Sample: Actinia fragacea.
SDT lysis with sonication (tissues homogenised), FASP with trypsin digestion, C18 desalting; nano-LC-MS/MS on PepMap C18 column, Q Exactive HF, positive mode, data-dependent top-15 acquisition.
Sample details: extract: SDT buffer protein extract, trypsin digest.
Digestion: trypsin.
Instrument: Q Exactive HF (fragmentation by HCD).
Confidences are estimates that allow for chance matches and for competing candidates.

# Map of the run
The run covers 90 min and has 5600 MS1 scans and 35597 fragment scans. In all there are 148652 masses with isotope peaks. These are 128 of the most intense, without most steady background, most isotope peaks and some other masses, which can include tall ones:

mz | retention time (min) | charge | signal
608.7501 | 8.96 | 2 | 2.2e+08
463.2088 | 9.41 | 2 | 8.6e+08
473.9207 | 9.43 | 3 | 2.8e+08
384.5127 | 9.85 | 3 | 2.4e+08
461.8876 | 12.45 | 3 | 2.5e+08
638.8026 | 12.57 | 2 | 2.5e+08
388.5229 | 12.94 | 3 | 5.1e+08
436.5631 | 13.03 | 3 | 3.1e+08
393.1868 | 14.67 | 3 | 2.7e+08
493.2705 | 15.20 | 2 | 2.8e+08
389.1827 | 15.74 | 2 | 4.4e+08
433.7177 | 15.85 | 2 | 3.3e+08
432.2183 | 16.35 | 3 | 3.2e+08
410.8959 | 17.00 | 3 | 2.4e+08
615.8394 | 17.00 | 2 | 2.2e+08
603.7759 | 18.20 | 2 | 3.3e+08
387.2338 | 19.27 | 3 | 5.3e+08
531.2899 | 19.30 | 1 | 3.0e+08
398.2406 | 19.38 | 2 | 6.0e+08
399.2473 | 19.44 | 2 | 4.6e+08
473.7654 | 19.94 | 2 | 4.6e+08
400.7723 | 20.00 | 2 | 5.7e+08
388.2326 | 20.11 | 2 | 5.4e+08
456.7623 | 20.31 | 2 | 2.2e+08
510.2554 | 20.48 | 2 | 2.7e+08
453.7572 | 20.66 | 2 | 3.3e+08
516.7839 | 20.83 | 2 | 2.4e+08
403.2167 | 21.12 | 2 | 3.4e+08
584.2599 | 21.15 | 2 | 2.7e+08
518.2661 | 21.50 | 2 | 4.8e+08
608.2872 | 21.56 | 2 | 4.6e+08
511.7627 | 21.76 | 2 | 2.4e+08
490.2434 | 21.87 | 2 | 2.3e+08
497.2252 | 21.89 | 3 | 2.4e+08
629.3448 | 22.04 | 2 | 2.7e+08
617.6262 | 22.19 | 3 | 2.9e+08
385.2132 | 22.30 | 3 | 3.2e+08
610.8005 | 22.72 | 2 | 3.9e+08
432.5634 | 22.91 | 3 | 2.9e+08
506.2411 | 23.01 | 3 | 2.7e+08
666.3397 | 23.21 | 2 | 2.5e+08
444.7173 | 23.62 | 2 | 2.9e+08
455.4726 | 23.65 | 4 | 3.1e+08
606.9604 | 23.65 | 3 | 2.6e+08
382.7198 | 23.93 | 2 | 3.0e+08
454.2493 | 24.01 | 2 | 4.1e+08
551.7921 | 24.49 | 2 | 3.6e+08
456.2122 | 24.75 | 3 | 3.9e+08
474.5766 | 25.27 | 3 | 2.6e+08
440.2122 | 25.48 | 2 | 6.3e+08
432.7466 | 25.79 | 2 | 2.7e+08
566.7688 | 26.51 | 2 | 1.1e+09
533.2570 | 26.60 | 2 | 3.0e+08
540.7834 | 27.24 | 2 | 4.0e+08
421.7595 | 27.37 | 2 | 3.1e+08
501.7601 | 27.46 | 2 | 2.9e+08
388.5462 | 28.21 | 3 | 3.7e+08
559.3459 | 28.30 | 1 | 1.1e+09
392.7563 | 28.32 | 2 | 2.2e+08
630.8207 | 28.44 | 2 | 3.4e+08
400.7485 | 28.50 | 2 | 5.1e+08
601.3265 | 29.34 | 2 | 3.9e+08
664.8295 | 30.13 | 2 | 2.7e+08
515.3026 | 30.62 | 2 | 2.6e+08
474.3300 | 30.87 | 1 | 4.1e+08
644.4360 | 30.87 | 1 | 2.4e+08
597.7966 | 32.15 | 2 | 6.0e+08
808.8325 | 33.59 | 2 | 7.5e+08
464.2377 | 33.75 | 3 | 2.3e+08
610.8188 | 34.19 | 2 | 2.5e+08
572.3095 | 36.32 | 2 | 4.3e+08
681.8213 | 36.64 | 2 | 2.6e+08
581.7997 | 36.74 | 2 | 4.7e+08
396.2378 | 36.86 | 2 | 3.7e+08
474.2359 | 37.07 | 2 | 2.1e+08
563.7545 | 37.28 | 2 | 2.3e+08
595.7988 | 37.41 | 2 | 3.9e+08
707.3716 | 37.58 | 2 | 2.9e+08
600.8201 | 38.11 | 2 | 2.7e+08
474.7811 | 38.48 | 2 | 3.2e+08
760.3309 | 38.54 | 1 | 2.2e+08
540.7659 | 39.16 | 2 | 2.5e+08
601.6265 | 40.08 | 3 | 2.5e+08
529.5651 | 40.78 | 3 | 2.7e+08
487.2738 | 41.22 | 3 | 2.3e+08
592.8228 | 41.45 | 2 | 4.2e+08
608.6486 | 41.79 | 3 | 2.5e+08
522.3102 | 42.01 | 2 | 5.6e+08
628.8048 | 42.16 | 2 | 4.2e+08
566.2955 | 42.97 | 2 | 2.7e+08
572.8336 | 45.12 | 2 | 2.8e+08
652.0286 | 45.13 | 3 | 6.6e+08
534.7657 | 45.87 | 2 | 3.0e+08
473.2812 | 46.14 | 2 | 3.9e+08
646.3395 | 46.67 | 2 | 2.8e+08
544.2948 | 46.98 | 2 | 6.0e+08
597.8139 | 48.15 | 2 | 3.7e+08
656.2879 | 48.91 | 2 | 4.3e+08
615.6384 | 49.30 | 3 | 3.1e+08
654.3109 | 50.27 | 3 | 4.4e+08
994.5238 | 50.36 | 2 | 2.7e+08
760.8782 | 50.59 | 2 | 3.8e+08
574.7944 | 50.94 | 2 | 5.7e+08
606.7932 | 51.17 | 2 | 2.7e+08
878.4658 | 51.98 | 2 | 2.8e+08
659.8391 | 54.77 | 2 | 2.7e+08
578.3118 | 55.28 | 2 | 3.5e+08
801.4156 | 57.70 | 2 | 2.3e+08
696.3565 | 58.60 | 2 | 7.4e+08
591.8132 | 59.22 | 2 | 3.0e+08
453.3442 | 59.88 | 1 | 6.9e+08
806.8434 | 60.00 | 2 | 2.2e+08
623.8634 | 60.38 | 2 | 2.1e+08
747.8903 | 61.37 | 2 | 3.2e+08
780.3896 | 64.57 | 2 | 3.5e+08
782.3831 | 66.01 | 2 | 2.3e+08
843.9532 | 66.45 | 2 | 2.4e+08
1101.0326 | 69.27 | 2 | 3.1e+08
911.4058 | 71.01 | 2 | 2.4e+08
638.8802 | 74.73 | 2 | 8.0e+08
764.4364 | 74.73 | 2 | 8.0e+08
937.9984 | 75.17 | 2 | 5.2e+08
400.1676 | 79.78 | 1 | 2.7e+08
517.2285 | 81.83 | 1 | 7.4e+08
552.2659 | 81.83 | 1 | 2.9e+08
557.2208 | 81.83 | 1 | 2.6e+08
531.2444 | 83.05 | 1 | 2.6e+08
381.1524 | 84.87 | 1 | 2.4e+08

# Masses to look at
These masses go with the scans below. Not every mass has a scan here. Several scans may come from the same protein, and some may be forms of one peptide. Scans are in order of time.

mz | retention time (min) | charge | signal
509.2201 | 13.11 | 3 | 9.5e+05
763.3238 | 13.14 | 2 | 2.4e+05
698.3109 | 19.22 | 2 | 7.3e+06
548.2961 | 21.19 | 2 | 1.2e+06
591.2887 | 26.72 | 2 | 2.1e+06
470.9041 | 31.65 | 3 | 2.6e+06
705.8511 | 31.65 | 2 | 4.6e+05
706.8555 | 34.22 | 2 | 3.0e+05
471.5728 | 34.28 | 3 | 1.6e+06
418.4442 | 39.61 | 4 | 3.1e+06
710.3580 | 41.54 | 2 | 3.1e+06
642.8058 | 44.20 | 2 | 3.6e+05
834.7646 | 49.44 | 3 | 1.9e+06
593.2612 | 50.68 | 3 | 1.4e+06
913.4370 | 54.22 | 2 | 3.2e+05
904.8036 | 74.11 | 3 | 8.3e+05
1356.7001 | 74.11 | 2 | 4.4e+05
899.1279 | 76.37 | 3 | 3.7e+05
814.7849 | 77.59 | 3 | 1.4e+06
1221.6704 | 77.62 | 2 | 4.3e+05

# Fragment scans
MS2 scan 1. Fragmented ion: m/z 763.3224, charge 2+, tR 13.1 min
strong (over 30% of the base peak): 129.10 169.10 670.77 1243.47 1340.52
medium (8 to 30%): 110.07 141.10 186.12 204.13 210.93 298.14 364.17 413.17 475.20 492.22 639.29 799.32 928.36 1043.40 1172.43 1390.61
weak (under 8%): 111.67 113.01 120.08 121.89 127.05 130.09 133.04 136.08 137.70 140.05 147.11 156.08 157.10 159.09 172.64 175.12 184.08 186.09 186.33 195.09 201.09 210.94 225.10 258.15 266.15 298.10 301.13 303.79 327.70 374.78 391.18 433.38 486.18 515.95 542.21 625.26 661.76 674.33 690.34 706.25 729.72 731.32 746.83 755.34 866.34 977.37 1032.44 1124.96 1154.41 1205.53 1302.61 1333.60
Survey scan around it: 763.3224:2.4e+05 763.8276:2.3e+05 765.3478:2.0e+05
Interpretation: GKPAEDEC(cam)FQC(cam)GK
Confidence in the match: 0.99
Also possible: nothing close
Peak identities: 120.08 -> imm. F, 129.10 -> y1-H2O, 130.09 -> y1-NH3, 133.04 -> imm. C(cam), 147.11 -> y1, 169.10 -> b2-NH3, 186.12 -> b2, 201.09 -> AE internal, 204.13 -> y2, 266.15 -> b3-NH3, 298.14 -> PAE internal, 364.17 -> y3, 413.17 -> PAED internal, 475.20 -> y4-NH3, 492.22 -> y4, 542.21 -> PAEDE internal, 639.29 -> y5, 661.76 -> b11^2+, 670.77 -> y11^2+, 799.32 -> y6, 928.36 -> y7, 1043.40 -> y8, 1154.41 -> y9-H2O, 1172.43 -> y9, 1243.47 -> y10, 1340.52 -> y11

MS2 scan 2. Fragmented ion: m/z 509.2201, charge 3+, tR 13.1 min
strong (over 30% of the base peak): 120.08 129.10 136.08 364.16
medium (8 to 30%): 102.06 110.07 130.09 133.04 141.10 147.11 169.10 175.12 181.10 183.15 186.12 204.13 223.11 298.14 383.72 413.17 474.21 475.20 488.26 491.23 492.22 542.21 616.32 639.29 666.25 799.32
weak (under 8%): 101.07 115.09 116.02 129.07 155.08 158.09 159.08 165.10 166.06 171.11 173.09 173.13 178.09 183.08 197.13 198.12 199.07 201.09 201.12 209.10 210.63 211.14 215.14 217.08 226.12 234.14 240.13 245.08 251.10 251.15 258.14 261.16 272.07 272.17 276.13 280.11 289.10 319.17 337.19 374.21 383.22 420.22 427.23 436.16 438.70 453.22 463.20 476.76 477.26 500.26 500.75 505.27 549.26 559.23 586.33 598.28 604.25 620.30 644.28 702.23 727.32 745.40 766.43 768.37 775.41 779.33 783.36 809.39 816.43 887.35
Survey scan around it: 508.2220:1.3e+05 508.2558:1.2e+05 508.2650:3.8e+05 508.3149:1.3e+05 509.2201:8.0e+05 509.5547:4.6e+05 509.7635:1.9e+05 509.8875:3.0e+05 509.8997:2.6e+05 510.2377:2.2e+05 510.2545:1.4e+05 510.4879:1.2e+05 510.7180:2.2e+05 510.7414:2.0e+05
The same neutral mass as scan 1, at another charge and at about the same time. Recurring here: scan 1's b2, y1, y2, y3, y4, y5 and y6.
Interpretation: GKPAEDEC(cam)FQC(cam)GK
Confidence in the match: 0.99
Also possible: nothing close
Peak identities: 101.07 -> imm. Q, 102.06 -> imm. E, 120.08 -> imm. F, 129.10 -> y1-H2O, 130.09 -> y1-NH3, 133.04 -> imm. C(cam), 147.11 -> y1, 169.10 -> b2-NH3, 186.12 -> b2, 204.13 -> y2, 298.14 -> PAE internal, 337.19 -> b4-NH3, 364.16 -> y3, 413.17 -> PAED internal, 436.16 -> C(cam)FQ internal, 474.21 -> y4-H2O, 475.20 -> y4-NH3, 492.22 -> y4, 542.21 -> PAEDE internal, 598.28 -> b6, 639.29 -> y5, 727.32 -> b7, 799.32 -> y6, 887.35 -> b8

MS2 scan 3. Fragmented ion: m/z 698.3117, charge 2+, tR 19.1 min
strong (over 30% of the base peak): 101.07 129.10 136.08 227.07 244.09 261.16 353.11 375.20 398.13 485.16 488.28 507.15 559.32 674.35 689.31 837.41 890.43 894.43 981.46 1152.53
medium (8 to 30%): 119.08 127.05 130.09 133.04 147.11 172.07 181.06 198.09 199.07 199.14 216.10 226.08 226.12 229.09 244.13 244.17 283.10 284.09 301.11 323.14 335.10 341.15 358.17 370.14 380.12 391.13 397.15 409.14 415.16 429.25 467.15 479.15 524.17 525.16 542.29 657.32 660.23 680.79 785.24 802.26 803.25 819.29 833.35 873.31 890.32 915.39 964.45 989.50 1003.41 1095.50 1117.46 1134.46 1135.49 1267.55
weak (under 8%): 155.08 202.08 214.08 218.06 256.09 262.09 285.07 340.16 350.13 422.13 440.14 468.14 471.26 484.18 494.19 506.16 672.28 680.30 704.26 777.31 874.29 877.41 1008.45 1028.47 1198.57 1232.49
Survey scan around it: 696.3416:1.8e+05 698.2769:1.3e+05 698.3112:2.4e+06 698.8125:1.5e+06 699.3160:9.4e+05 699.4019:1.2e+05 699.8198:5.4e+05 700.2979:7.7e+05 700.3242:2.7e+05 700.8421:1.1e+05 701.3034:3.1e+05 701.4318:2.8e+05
Interpretation: QDGNSGYDALNNK
Confidence in the match: 0.99
Also possible: nothing close
Peak identities: 101.07 -> a1, 129.10 -> y1-H2O, 130.09 -> y1-NH3, 136.08 -> imm. Y, 147.11 -> y1, 172.07 -> GN internal, 202.08 -> NS internal, 216.10 -> a2, 226.08 -> b2-H2O, 227.07 -> b2-NH3, 229.09 -> NN internal, 244.09 -> b2, 244.13 -> y2-NH3, 261.16 -> y2, 283.10 -> b3-H2O, 284.09 -> b3-NH3, 301.11 -> b3, 350.13 -> YDA internal, 358.17 -> y3-NH3, 375.20 -> y3, 397.15 -> b4-H2O, 398.13 -> b4-NH3, 415.16 -> b4, 471.26 -> y4-NH3, 484.18 -> b5-H2O, 485.16 -> b5-NH3, 488.28 -> y4, 542.29 -> y5-NH3, 559.32 -> y5, 657.32 -> y6-NH3, 674.35 -> y6, 689.31 -> p-H2O^2+, 704.26 -> b7-H2O, 819.29 -> b8-H2O, 837.41 -> y7, 877.41 -> y8-NH3, 890.32 -> b9-H2O, 894.43 -> y8, 964.45 -> y9-NH3, 981.46 -> y9, 1003.41 -> b10-H2O, 1095.50 -> y10, 1117.46 -> b11-H2O, 1135.49 -> y11-NH3, 1152.53 -> y11, 1232.49 -> b12-NH3, 1267.55 -> y12

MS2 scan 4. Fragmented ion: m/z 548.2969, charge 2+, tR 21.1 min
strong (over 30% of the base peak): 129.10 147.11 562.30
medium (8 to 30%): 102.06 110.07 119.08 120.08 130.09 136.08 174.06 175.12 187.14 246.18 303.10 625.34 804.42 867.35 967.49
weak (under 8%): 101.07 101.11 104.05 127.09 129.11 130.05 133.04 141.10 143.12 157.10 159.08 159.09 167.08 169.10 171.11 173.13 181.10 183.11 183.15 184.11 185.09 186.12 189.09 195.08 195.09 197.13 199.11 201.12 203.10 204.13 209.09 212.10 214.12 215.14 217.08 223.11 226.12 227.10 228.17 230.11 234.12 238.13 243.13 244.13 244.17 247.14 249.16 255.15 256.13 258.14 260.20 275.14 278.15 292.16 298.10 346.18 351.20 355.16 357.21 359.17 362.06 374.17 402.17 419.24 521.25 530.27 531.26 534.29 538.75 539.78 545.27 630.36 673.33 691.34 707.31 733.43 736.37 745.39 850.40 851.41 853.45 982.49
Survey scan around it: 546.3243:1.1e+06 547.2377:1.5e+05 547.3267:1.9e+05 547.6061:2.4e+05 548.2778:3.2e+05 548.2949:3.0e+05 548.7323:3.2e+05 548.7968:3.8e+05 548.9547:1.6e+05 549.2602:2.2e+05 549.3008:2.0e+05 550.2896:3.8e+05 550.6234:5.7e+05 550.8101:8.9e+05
Interpretation: KYIEPNFGK
Confidence in the match: 0.99
Also possible: nothing close
Peak identities: 101.11 -> a1, 102.06 -> imm. E, 120.08 -> imm. F, 129.10 -> y1-H2O, 130.09 -> y1-NH3, 136.08 -> imm. Y, 147.11 -> y1, 186.12 -> y2-H2O, 204.13 -> y2, 275.14 -> b2-NH3, 292.16 -> b2, 346.18 -> y6^2+, 351.20 -> y3, 359.17 -> PNF internal, 534.29 -> b4, 539.78 -> p-NH3^2+, 545.27 -> y5-NH3, 562.30 -> y5, 673.33 -> y6-H2O, 691.34 -> y6, 745.39 -> b6, 804.42 -> y7, 967.49 -> y8

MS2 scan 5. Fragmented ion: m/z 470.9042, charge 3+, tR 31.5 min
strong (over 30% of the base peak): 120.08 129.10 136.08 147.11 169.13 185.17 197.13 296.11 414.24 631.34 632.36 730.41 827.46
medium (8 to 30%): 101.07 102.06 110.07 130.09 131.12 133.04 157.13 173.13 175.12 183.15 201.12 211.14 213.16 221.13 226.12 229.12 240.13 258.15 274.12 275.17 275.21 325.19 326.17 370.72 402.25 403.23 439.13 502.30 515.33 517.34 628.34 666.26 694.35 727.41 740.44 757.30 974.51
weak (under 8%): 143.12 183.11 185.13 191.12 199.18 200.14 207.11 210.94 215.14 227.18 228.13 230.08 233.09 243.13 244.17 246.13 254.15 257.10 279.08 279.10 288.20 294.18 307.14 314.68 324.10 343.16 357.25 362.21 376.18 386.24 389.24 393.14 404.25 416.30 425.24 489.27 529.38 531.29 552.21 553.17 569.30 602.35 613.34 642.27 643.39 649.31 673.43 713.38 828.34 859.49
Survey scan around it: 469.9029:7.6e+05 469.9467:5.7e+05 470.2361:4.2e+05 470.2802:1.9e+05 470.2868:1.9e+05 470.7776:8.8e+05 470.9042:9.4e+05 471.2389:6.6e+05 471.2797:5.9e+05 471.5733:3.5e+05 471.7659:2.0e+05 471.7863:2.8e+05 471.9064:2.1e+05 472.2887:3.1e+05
Interpretation: IC(cam)YDNIDLEKK
Confidence in the match: 0.99
Also possible: nothing close
Peak identities: 102.06 -> imm. E, 129.10 -> y1-H2O, 130.09 -> y1-NH3, 133.04 -> imm. C(cam), 136.08 -> imm. Y, 147.11 -> y1, 246.13 -> a2, 274.12 -> b2, 275.21 -> y2, 386.24 -> y3-H2O, 404.25 -> y3, 517.34 -> y4, 552.21 -> b4, 569.30 -> y9^2+, 649.31 -> y10^2+, 666.26 -> b5, 859.49 -> y7, 974.51 -> y8

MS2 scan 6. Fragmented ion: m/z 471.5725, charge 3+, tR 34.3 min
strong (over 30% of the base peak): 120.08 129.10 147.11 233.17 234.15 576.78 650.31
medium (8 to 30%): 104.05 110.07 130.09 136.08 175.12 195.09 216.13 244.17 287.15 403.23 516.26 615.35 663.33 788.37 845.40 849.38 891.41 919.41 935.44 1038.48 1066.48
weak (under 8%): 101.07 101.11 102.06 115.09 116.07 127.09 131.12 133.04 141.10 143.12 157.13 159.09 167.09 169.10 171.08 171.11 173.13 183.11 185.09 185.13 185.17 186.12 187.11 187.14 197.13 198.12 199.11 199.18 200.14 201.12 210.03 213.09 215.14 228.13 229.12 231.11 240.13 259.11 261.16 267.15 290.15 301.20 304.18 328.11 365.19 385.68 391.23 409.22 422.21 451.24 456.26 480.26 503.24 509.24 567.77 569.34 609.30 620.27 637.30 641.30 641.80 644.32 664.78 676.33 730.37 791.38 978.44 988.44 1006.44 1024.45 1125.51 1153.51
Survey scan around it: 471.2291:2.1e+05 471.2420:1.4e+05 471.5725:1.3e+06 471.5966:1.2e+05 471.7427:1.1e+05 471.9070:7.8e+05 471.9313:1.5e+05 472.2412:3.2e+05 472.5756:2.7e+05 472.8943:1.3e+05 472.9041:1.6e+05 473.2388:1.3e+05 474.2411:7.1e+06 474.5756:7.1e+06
Interpretation: LFFRPDQSGMSK
Confidence in the match: 0.99
Also possible: nothing close
Peak identities: 101.07 -> imm. Q, 101.11 -> imm. K, 104.05 -> imm. M, 120.08 -> imm. F, 129.10 -> y1-H2O, 130.09 -> y1-NH3, 147.11 -> y1, 185.09 -> PD-CO internal, 213.09 -> PD internal, 216.13 -> y2-H2O, 233.17 -> a2, 234.15 -> y2, 261.16 -> b2, 304.18 -> FR internal, 365.19 -> y3, 422.21 -> y4, 451.24 -> FFR internal, 503.24 -> y9^2+, 509.24 -> y5, 516.26 -> b9-NH3^2+, 567.77 -> y10-H2O^2+, 576.78 -> y10^2+, 620.27 -> y6-NH3, 637.30 -> y6, 641.30 -> y11-H2O^2+, 641.80 -> y11-NH3^2+, 650.31 -> y11^2+, 849.38 -> y8

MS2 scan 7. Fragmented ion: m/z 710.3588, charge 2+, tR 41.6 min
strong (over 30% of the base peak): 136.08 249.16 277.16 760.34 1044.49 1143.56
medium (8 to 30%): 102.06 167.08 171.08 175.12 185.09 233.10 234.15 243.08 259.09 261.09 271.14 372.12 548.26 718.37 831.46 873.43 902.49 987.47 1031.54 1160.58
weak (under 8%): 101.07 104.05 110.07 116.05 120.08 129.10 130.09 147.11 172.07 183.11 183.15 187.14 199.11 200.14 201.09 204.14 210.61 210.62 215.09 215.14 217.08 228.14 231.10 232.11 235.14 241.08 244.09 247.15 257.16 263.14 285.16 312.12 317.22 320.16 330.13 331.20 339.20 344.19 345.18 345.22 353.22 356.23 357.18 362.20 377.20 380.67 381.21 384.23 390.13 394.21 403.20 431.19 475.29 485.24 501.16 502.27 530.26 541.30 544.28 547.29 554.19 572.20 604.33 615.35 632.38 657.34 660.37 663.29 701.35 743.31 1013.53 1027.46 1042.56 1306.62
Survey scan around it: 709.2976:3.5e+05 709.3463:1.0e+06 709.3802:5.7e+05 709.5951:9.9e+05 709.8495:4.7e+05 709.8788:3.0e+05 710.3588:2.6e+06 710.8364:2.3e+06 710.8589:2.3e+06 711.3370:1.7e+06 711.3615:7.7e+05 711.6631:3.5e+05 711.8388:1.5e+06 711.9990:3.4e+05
Interpretation: LYVGNLPDNC(cam)VR
Confidence in the match: 0.99
Also possible: nothing close
Peak identities: 136.08 -> imm. Y, 172.07 -> GN internal, 175.12 -> y1, 200.14 -> NL-CO internal, 228.14 -> NL internal, 235.14 -> YV-CO internal, 249.16 -> a2, 257.16 -> y2-NH3, 263.14 -> YV internal, 271.14 -> VGN internal, 277.16 -> b2, 285.16 -> GNL internal, 320.16 -> YVG internal, 380.67 -> y6^2+, 384.23 -> VGNL internal, 485.24 -> y8-H2O^2+, 530.26 -> b5-NH3, 547.29 -> b5, 548.26 -> y4, 632.38 -> a6, 660.37 -> b6, 663.29 -> y5, 701.35 -> p-H2O^2+, 743.31 -> y6-NH3, 760.34 -> y6, 873.43 -> y7, 987.47 -> y8, 1027.46 -> y9-NH3, 1044.49 -> y9, 1143.56 -> y10, 1306.62 -> y11
Probably co-isolated: EMEEALNELQSK [z=2] - 147.11 -> y1, 234.15 -> y2, 261.09 -> b2, 362.20 -> y3, 390.13 -> b3, 475.29 -> y4, 604.33 -> y5, 718.37 -> y6, 831.46 -> y7, 902.49 -> y8, 1031.54 -> y9, 1160.58 -> y10

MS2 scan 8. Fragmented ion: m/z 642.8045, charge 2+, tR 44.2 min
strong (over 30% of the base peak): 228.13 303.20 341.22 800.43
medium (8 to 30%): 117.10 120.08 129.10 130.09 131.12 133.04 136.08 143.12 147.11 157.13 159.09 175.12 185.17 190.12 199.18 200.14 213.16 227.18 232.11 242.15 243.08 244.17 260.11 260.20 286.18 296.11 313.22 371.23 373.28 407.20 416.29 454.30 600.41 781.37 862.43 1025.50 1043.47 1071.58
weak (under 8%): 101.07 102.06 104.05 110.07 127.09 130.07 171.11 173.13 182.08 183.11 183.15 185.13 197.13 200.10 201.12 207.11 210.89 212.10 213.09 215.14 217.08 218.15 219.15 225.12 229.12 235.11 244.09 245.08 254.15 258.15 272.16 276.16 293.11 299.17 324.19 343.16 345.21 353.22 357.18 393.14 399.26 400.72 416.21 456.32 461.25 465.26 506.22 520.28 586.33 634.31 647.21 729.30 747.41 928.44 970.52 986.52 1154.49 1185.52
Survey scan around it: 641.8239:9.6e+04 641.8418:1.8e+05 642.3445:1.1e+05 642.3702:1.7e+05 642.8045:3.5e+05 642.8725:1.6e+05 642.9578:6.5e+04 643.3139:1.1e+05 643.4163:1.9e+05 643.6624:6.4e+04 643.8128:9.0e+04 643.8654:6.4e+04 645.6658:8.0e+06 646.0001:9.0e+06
Interpretation: VC(cam)YDNIIMEK
Confidence in the match: 0.99
Also possible: nothing close
Peak identities: 102.06 -> imm. E, 104.05 -> imm. M, 129.10 -> y1-H2O, 130.09 -> y1-NH3, 133.04 -> imm. C(cam), 136.08 -> imm. Y, 147.11 -> y1, 232.11 -> a2, 258.15 -> y2-H2O, 260.11 -> b2, 276.16 -> y2, 407.20 -> y3, 520.28 -> y4, 747.41 -> y6, 862.43 -> y7, 1025.50 -> y8, 1185.52 -> y9
Probably co-isolated: VLTGIPLETGQR [z=2] - 175.12 -> y1, 213.16 -> b2, 371.23 -> b4, 461.25 -> y4, 800.43 -> y7, 1071.58 -> y10

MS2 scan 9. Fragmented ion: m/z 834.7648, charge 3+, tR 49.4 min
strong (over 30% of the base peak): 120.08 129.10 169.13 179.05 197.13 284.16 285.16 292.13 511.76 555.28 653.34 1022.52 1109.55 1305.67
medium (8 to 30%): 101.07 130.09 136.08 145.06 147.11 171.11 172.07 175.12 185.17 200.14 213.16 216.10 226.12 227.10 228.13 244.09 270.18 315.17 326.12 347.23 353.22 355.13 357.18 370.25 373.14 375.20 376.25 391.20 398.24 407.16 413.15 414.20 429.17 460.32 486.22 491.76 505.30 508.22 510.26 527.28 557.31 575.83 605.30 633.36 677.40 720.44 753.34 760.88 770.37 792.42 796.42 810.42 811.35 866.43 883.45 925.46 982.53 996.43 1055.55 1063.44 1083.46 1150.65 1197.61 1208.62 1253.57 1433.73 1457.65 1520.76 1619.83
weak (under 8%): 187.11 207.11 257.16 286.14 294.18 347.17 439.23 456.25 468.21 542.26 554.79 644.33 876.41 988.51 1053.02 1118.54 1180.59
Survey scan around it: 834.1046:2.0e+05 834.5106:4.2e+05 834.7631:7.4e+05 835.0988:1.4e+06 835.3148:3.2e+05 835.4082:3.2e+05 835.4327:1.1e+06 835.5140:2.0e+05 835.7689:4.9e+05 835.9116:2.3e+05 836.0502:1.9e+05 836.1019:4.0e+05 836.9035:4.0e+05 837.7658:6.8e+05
Interpretation: unidentified

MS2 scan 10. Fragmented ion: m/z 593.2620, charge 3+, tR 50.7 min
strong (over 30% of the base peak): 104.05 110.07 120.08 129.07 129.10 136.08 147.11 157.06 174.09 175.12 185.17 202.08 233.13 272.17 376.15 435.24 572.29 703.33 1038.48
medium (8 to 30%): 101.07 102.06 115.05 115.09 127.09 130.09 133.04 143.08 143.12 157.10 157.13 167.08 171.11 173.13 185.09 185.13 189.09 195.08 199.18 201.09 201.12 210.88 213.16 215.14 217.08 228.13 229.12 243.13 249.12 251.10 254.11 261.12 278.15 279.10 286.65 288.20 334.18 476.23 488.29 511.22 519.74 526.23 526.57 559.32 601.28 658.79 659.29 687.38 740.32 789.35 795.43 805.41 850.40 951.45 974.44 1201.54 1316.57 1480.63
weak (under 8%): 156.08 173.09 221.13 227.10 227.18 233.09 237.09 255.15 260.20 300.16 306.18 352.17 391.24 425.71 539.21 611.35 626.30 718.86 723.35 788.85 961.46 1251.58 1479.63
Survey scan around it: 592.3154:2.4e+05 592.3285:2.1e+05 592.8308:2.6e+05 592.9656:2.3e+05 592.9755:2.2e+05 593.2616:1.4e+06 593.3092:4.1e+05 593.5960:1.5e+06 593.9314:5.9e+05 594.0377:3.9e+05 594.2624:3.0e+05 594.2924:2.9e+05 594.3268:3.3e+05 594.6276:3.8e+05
Interpretation: NSPYDYSTFMHYPR
Confidence in the match: 0.99
Also possible: nothing close
Peak identities: 104.05 -> imm. M, 110.07 -> imm. H, 120.08 -> imm. F, 136.08 -> imm. Y, 157.10 -> SP-CO internal, 167.08 -> SP-H2O internal, 174.09 -> a2, 175.12 -> y1, 185.09 -> SP internal, 189.09 -> ST internal, 202.08 -> b2, 221.13 -> TF-CO internal, 233.09 -> YS-H2O internal, 233.13 -> PY-CO internal, 249.12 -> TF internal, 251.10 -> YS internal, 255.15 -> y2-NH3, 261.12 -> PY internal, 272.17 -> y2, 279.10 -> YD internal, 286.65 -> y4^2+, 352.17 -> y5^2+, 376.15 -> PYD internal, 425.71 -> y6^2+, 435.24 -> y3, 476.23 -> y7^2+, 519.74 -> y8^2+, 526.23 -> y12^3+, 526.57 -> y12^3+ 13C, 539.21 -> PYDY internal, 572.29 -> y4, 601.28 -> y9^2+, 658.79 -> y10^2+, 659.29 -> y10^2+ 13C, 703.33 -> y5, 740.32 -> y11^2+, 788.85 -> y12^2+, 789.35 -> y12^2+ 13C, 850.40 -> y6, 951.45 -> y7, 1038.48 -> y8, 1201.54 -> y9, 1316.57 -> y10, 1479.63 -> y11, 1480.63 -> y11 13C

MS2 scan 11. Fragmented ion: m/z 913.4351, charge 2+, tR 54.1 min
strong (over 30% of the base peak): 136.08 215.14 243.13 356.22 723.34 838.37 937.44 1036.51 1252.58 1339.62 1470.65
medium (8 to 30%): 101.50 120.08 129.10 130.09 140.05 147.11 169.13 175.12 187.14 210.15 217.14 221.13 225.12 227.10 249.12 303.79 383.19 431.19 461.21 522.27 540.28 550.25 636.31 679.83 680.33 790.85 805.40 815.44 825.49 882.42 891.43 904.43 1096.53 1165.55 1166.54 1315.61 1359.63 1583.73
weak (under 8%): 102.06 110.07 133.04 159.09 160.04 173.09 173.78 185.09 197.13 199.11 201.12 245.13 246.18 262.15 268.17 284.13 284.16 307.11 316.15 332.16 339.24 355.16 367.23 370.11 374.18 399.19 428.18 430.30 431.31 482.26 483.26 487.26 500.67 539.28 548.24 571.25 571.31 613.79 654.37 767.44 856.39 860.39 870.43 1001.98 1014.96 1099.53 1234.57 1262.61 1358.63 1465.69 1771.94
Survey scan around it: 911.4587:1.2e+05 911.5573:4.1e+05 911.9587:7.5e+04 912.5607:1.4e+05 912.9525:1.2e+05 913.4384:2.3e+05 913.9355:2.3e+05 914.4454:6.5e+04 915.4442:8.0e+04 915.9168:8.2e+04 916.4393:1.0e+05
Interpretation: IELMSSEVVDSNPYSR
Confidence in the match: 0.99
Also possible: nothing close
Peak identities: 102.06 -> imm. E, 136.08 -> imm. Y, 175.12 -> y1, 215.14 -> a2, 217.14 -> LM-CO internal, 225.12 -> b2-H2O, 243.13 -> b2, 245.13 -> LM internal, 262.15 -> y2, 316.15 -> SEV internal, 332.16 -> LMS internal, 356.22 -> b3, 374.18 -> ELM internal, 461.21 -> ELMS internal, 487.26 -> b4, 522.27 -> y4, 636.31 -> y5, 723.34 -> y6, 838.37 -> y7, 904.43 -> p-H2O^2+, 937.44 -> y8, 1036.51 -> y9, 1165.55 -> y10, 1234.57 -> y11-H2O, 1252.58 -> y11, 1339.62 -> y12, 1470.65 -> y13, 1583.73 -> y14

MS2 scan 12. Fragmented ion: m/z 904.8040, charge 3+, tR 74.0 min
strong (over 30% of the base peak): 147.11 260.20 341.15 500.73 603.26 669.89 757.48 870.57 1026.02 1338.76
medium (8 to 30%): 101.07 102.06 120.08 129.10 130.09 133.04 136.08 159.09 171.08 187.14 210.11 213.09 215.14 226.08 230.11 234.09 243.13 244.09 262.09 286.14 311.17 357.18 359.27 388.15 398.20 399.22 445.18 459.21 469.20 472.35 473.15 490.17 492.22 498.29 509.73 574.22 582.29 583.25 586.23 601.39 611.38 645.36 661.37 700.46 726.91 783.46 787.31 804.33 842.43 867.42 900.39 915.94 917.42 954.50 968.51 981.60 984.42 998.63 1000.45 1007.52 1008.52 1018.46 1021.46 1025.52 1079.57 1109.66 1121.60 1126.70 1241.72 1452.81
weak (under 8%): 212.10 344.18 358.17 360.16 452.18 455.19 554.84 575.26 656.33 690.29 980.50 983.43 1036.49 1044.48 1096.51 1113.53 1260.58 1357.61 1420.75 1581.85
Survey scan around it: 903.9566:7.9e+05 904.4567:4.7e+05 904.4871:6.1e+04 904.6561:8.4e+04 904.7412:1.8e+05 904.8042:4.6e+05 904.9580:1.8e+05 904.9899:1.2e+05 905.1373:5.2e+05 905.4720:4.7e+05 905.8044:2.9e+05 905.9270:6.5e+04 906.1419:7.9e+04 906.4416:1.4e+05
Interpretation: C(cam)TNNLTNLTLDNPDQQIGVELVIK
Confidence in the match: 0.99
Also possible: nothing close
Peak identities: 101.07 -> imm. Q, 102.06 -> imm. E, 129.10 -> y1-H2O, 130.09 -> y1-NH3, 133.04 -> a1, 147.11 -> y1, 187.14 -> LT-CO internal, 212.10 -> NP internal, 213.09 -> PD internal, 215.14 -> LT internal, 234.09 -> a2, 243.13 -> EL internal, 244.09 -> DQ internal, 260.20 -> y2, 262.09 -> b2, 286.14 -> GVE internal, 341.15 -> PDQ internal, 359.27 -> y3, 399.22 -> IGVE internal, 455.19 -> NPDQ internal, 469.20 -> PDQQ internal, 472.35 -> y4, 473.15 -> b4-NH3, 490.17 -> b4, 554.84 -> y10-H2O^2+, 575.26 -> a5, 582.29 -> PDQQI internal, 586.23 -> b5-NH3, 601.39 -> y5, 603.26 -> b5, 661.37 -> y12-NH3^2+, 669.89 -> y12^2+, 700.46 -> y6, 726.91 -> y13^2+, 757.48 -> y7, 870.57 -> y8, 981.60 -> y9-NH3, 998.63 -> y9, 1109.66 -> y10-NH3, 1241.72 -> y11, 1260.58 -> b11, 1338.76 -> y12, 1357.61 -> b12-NH3, 1452.81 -> y13

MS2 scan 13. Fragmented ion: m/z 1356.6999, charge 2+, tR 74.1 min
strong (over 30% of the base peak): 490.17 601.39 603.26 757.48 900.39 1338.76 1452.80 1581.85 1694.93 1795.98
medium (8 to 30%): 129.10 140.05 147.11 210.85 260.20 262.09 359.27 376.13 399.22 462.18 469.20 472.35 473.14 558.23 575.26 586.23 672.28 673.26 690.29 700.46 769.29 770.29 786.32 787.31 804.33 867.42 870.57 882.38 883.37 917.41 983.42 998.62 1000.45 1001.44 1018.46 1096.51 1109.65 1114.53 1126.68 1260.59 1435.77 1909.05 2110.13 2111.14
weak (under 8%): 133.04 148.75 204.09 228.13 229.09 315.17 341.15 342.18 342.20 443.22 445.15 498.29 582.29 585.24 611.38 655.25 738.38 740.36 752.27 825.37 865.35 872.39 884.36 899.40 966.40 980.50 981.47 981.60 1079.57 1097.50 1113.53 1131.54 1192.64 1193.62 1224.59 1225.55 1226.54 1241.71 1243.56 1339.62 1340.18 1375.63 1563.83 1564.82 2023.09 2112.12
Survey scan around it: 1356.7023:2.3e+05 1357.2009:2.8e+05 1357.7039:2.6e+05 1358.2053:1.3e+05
Same neutral mass as scan 12, in a different charge state and at about the same time. Recurring here: that scan's y5, y6, y7, y8, y9, y11, y12 and y13.
Interpretation: C(cam)TNNLTNLTLDNPDQQIGVELVIK
Confidence in the match: 0.99
Also possible: nothing close
Peak identities: 129.10 -> y1-H2O, 133.04 -> a1, 147.11 -> y1, 228.13 -> NL internal, 229.09 -> NN internal, 260.20 -> y2, 262.09 -> b2, 341.15 -> PDQ internal, 342.18 -> NNL internal, 342.20 -> VEL internal, 359.27 -> y3, 376.13 -> b3, 399.22 -> IGVE internal, 443.22 -> TNNL internal, 462.18 -> a4, 469.20 -> PDQQ internal, 472.35 -> y4, 473.14 -> b4-NH3, 490.17 -> b4, 575.26 -> a5, 582.29 -> PDQQI internal, 585.24 -> b5-H2O, 586.23 -> b5-NH3, 601.39 -> y5, 603.26 -> b5, 700.46 -> y6, 757.48 -> y7, 870.57 -> y8, 981.60 -> y9-NH3, 998.62 -> y9, 1109.65 -> y10-NH3, 1126.68 -> y10, 1241.71 -> y11, 1243.56 -> b11-NH3, 1260.59 -> b11, 1338.76 -> y12, 1452.80 -> y13, 2110.13 -> y19, 2111.14 -> y19 13C

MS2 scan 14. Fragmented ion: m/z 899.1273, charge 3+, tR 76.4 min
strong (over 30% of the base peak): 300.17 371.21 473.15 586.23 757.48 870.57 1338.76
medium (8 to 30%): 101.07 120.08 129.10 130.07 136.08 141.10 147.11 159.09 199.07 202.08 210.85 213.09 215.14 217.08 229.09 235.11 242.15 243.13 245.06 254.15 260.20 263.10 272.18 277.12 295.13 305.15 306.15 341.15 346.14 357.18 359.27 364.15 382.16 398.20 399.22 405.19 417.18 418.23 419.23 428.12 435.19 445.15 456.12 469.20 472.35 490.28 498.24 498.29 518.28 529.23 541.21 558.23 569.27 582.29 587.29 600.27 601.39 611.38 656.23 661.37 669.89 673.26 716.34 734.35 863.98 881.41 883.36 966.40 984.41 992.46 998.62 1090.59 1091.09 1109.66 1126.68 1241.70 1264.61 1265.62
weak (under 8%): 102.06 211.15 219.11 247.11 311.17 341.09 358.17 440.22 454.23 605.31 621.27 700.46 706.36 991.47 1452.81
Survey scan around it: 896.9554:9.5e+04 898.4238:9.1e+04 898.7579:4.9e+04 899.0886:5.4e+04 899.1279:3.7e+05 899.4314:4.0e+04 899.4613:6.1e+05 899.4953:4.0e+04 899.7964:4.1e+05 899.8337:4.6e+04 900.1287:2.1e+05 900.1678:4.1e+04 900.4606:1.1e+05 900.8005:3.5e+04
Compared with scan 13, this peptide measures about 17.03 Da lighter. Shared peaks include scan 13's y6, y7, y8, y9, y10, y11, y12 and y13. Moved by the same mass: scan 13's b2 to 245.06, b4 to 473.15, b5 to 586.23.
Interpretation: C(pyrocam)TNNLTNLTLDNPDQQIGVELVIK
Confidence in the match: 0.75
Also possible: something unlisted (prob. 0.25)
Peak identities: 101.07 -> imm. Q, 102.06 -> imm. E, 129.10 -> y1-H2O, 147.11 -> y1, 245.06 -> b2, 260.20 -> y2, 341.09 -> b3-H2O, 341.15 -> PDQ internal, 359.27 -> y3, 399.22 -> IGVE internal, 445.15 -> a4, 456.12 -> b4-NH3, 469.20 -> PDQQ internal, 472.35 -> y4, 473.15 -> b4, 558.23 -> a5, 582.29 -> PDQQI internal, 586.23 -> b5, 601.39 -> y5, 661.37 -> y12-NH3^2+, 669.89 -> y12^2+, 700.46 -> y6, 757.48 -> y7, 870.57 -> y8, 998.62 -> y9, 1109.66 -> y10-NH3, 1126.68 -> y10, 1241.70 -> y11, 1338.76 -> y12, 1452.81 -> y13

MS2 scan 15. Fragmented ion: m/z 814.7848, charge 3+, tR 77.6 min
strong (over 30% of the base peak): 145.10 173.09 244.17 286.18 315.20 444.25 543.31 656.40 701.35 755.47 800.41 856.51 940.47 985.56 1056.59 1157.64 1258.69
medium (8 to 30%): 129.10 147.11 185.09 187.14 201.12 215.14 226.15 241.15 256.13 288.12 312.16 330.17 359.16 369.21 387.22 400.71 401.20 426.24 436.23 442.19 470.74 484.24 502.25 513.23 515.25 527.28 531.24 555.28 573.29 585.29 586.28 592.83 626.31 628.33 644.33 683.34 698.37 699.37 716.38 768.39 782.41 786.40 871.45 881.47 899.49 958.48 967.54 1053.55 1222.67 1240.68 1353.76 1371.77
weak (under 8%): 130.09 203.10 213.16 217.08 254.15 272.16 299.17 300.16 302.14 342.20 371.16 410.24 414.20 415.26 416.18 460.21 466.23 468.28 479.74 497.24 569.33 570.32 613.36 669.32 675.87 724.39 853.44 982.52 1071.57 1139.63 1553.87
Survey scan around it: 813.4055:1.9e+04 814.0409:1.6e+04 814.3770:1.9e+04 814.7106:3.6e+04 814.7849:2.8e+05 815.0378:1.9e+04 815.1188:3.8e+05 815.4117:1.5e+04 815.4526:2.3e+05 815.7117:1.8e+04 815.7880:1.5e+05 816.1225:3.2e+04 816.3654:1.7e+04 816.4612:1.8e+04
Interpretation: TAITDAAGVASLLTTAETVIVEAPK
Confidence in the match: 0.99
Also possible: nothing close
Peak identities: 129.10 -> y1-H2O, 130.09 -> y1-NH3, 145.10 -> a2, 147.11 -> y1, 173.09 -> b2, 185.09 -> TT-H2O internal, 187.14 -> IT-CO internal, 201.12 -> SL internal, 203.10 -> TT internal, 213.16 -> VI internal, 215.14 -> IT internal, 217.08 -> TD internal, 226.15 -> y2-H2O, 244.17 -> y2, 272.16 -> y5^2+, 286.18 -> b3, 288.12 -> TDA internal, 299.17 -> AAGV internal, 300.16 -> VEA internal, 302.14 -> TAE internal, 312.16 -> ITD-H2O internal, 315.20 -> y3, 330.17 -> ITD internal, 342.20 -> IVE internal, 359.16 -> TDAA internal, 369.21 -> b4-H2O, 387.22 -> b4, 401.20 -> AITD internal, 415.26 -> SLLT internal, 426.24 -> y4-H2O, 444.25 -> y4, 484.24 -> b5-H2O, 502.25 -> b5, 543.31 -> y5, 555.28 -> b6-H2O, 570.32 -> y11-H2O^2+, 573.29 -> b6, 626.31 -> b7-H2O, 644.33 -> b7, 656.40 -> y6, 683.34 -> b8-H2O, 701.35 -> b8, 755.47 -> y7, 782.41 -> b9-H2O, 800.41 -> b9, 853.44 -> b10-H2O, 856.51 -> y8, 871.45 -> b10, 940.47 -> b11-H2O, 958.48 -> b11, 967.54 -> y9-H2O, 985.56 -> y9, 1053.55 -> b12-H2O, 1056.59 -> y10, 1071.57 -> b12, 1139.63 -> y11-H2O, 1157.64 -> y11, 1240.68 -> y12-H2O, 1258.69 -> y12, 1353.76 -> y13-H2O, 1371.77 -> y13, 1553.87 -> y15-H2O

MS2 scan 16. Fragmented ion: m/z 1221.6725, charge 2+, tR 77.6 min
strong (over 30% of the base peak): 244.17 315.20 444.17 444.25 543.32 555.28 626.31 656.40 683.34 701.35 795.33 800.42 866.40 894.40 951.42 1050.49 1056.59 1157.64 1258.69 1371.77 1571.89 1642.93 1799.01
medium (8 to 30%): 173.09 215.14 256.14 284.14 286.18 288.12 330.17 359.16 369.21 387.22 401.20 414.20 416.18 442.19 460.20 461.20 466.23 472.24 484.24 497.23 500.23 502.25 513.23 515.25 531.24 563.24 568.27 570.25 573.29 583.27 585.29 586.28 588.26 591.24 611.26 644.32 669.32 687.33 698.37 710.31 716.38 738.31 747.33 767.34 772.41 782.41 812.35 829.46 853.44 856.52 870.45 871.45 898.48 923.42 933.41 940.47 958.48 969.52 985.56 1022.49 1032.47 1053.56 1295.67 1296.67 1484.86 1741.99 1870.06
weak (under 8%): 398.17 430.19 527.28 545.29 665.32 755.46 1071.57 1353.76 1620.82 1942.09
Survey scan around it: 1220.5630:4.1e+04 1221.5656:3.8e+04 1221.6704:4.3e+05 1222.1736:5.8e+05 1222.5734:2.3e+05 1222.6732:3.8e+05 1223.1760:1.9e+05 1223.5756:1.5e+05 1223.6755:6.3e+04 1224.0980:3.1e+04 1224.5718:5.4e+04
The same neutral mass as scan 15, at another charge and at about the same time. The peaks in common include scan 15's y6, y7, y8, y9, y10, y11, y12 and y13.
Interpretation: TAITDAAGVASLLTTAETVIVEAPK
Confidence in the match: 0.99
Also possible: nothing close
Peak identities: 173.09 -> b2, 215.14 -> IT internal, 244.17 -> y2, 286.18 -> b3, 288.12 -> TDA internal, 315.20 -> y3, 330.17 -> ITD internal, 359.16 -> TDAA internal, 369.21 -> b4-H2O, 387.22 -> b4, 401.20 -> AITD internal, 444.25 -> y4, 484.24 -> b5-H2O, 502.25 -> b5, 543.32 -> y5, 545.29 -> a6, 555.28 -> b6-H2O, 573.29 -> b6, 626.31 -> b7-H2O, 644.32 -> b7, 656.40 -> y6, 683.34 -> b8-H2O, 701.35 -> b8, 755.46 -> y7, 772.41 -> a9, 782.41 -> b9-H2O, 800.42 -> b9, 853.44 -> b10-H2O, 856.52 -> y8, 871.45 -> b10, 940.47 -> b11-H2O, 958.48 -> b11, 985.56 -> y9, 1053.56 -> b12-H2O, 1056.59 -> y10, 1071.57 -> b12, 1157.64 -> y11, 1258.69 -> y12, 1353.76 -> y13-H2O, 1371.77 -> y13, 1484.86 -> y14, 1571.89 -> y15, 1642.93 -> y16, 1741.99 -> y17, 1799.01 -> y18, 1870.06 -> y19

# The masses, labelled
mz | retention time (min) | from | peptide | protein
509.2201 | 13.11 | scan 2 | GKPAEDEC(cam)FQC(cam)GK | RNA-binding protein lark-like isoform X1 (A0A6P8I5L5)
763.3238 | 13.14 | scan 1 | GKPAEDEC(cam)FQC(cam)GK | RNA-binding protein lark-like isoform X1 (A0A6P8I5L5)
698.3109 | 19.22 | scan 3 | QDGNSGYDALNNK | 60 kDa heat shock protein, mitochondrial-like (A0A6P8HZE9)
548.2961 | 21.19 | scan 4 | KYIEPNFGK | Metalloendopeptidase (A0A6P8HTK3)
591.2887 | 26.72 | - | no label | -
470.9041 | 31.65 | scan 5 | IC(cam)YDNIDLEKK | Metalloendopeptidase (A0A6P8HTK3)
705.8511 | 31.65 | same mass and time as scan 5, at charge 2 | IC(cam)YDNIDLEKK | Metalloendopeptidase (A0A6P8HTK3)
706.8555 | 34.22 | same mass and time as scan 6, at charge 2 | LFFRPDQSGMSK | Ubiquitin-like modifier-activating enzyme 5 (A0A6P8I8J4)
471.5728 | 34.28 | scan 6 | LFFRPDQSGMSK | Ubiquitin-like modifier-activating enzyme 5 (A0A6P8I8J4)
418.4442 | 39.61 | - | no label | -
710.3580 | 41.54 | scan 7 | LYVGNLPDNC(cam)VR | RNA-binding protein lark-like isoform X1 (A0A6P8I5L5)
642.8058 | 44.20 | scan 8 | VC(cam)YDNIIMEK | a variant or close relative of Metalloendopeptidase (A0A6P8HTK3)
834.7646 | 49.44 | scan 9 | no label | -
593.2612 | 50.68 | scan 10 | NSPYDYSTFMHYPR | Metalloendopeptidase (A0A6P8HTK3)
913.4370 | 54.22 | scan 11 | IELMSSEVVDSNPYSR | Ubiquitin-like modifier-activating enzyme 5 (A0A6P8I8J4)
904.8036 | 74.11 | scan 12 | C(cam)TNNLTNLTLDNPDQQIGVELVIK | 60 kDa heat shock protein, mitochondrial-like (A0A6P8HZE9)
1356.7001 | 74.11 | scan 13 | C(cam)TNNLTNLTLDNPDQQIGVELVIK | 60 kDa heat shock protein, mitochondrial-like (A0A6P8HZE9)
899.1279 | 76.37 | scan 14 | C(pyrocam)TNNLTNLTLDNPDQQIGVELVIK (uncertain) | 60 kDa heat shock protein, mitochondrial-like (A0A6P8HZE9), if the peptide is right
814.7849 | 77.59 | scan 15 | TAITDAAGVASLLTTAETVIVEAPK | 60 kDa heat shock protein, mitochondrial-like (A0A6P8HZE9)
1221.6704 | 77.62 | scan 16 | TAITDAAGVASLLTTAETVIVEAPK | 60 kDa heat shock protein, mitochondrial-like (A0A6P8HZE9)

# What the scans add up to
- Scans 1, 2 and 7: 2 peptides of RNA-binding protein lark-like isoform X1 (LOC116299349, A0A6P8I5L5, Actinia tenebrosa). These scans cover residues 59-70 and 129-141 of its 241 residues.
- Scans 3, 12, 13, 15 and 16: 3 peptides of 60 kDa heat shock protein, mitochondrial-like (LOC116296731, A0A6P8HZE9, Actinia tenebrosa). These scans cover residues 456-479, 506-518 and 536-560 of its 585 residues. Scan 14 may belong here too.
- Scans 4, 5, 8 and 10: 4 peptides of Metalloendopeptidase (LOC116292807, A0A6P8HTK3, Actinia tenebrosa) or of its close relatives.
- Scans 6 and 11: 2 peptides of Ubiquitin-like modifier-activating enzyme 5 (LOC116299809, A0A6P8I8J4, Actinia tenebrosa). These scans cover residues 33-48 and 109-120 of its 402 residues.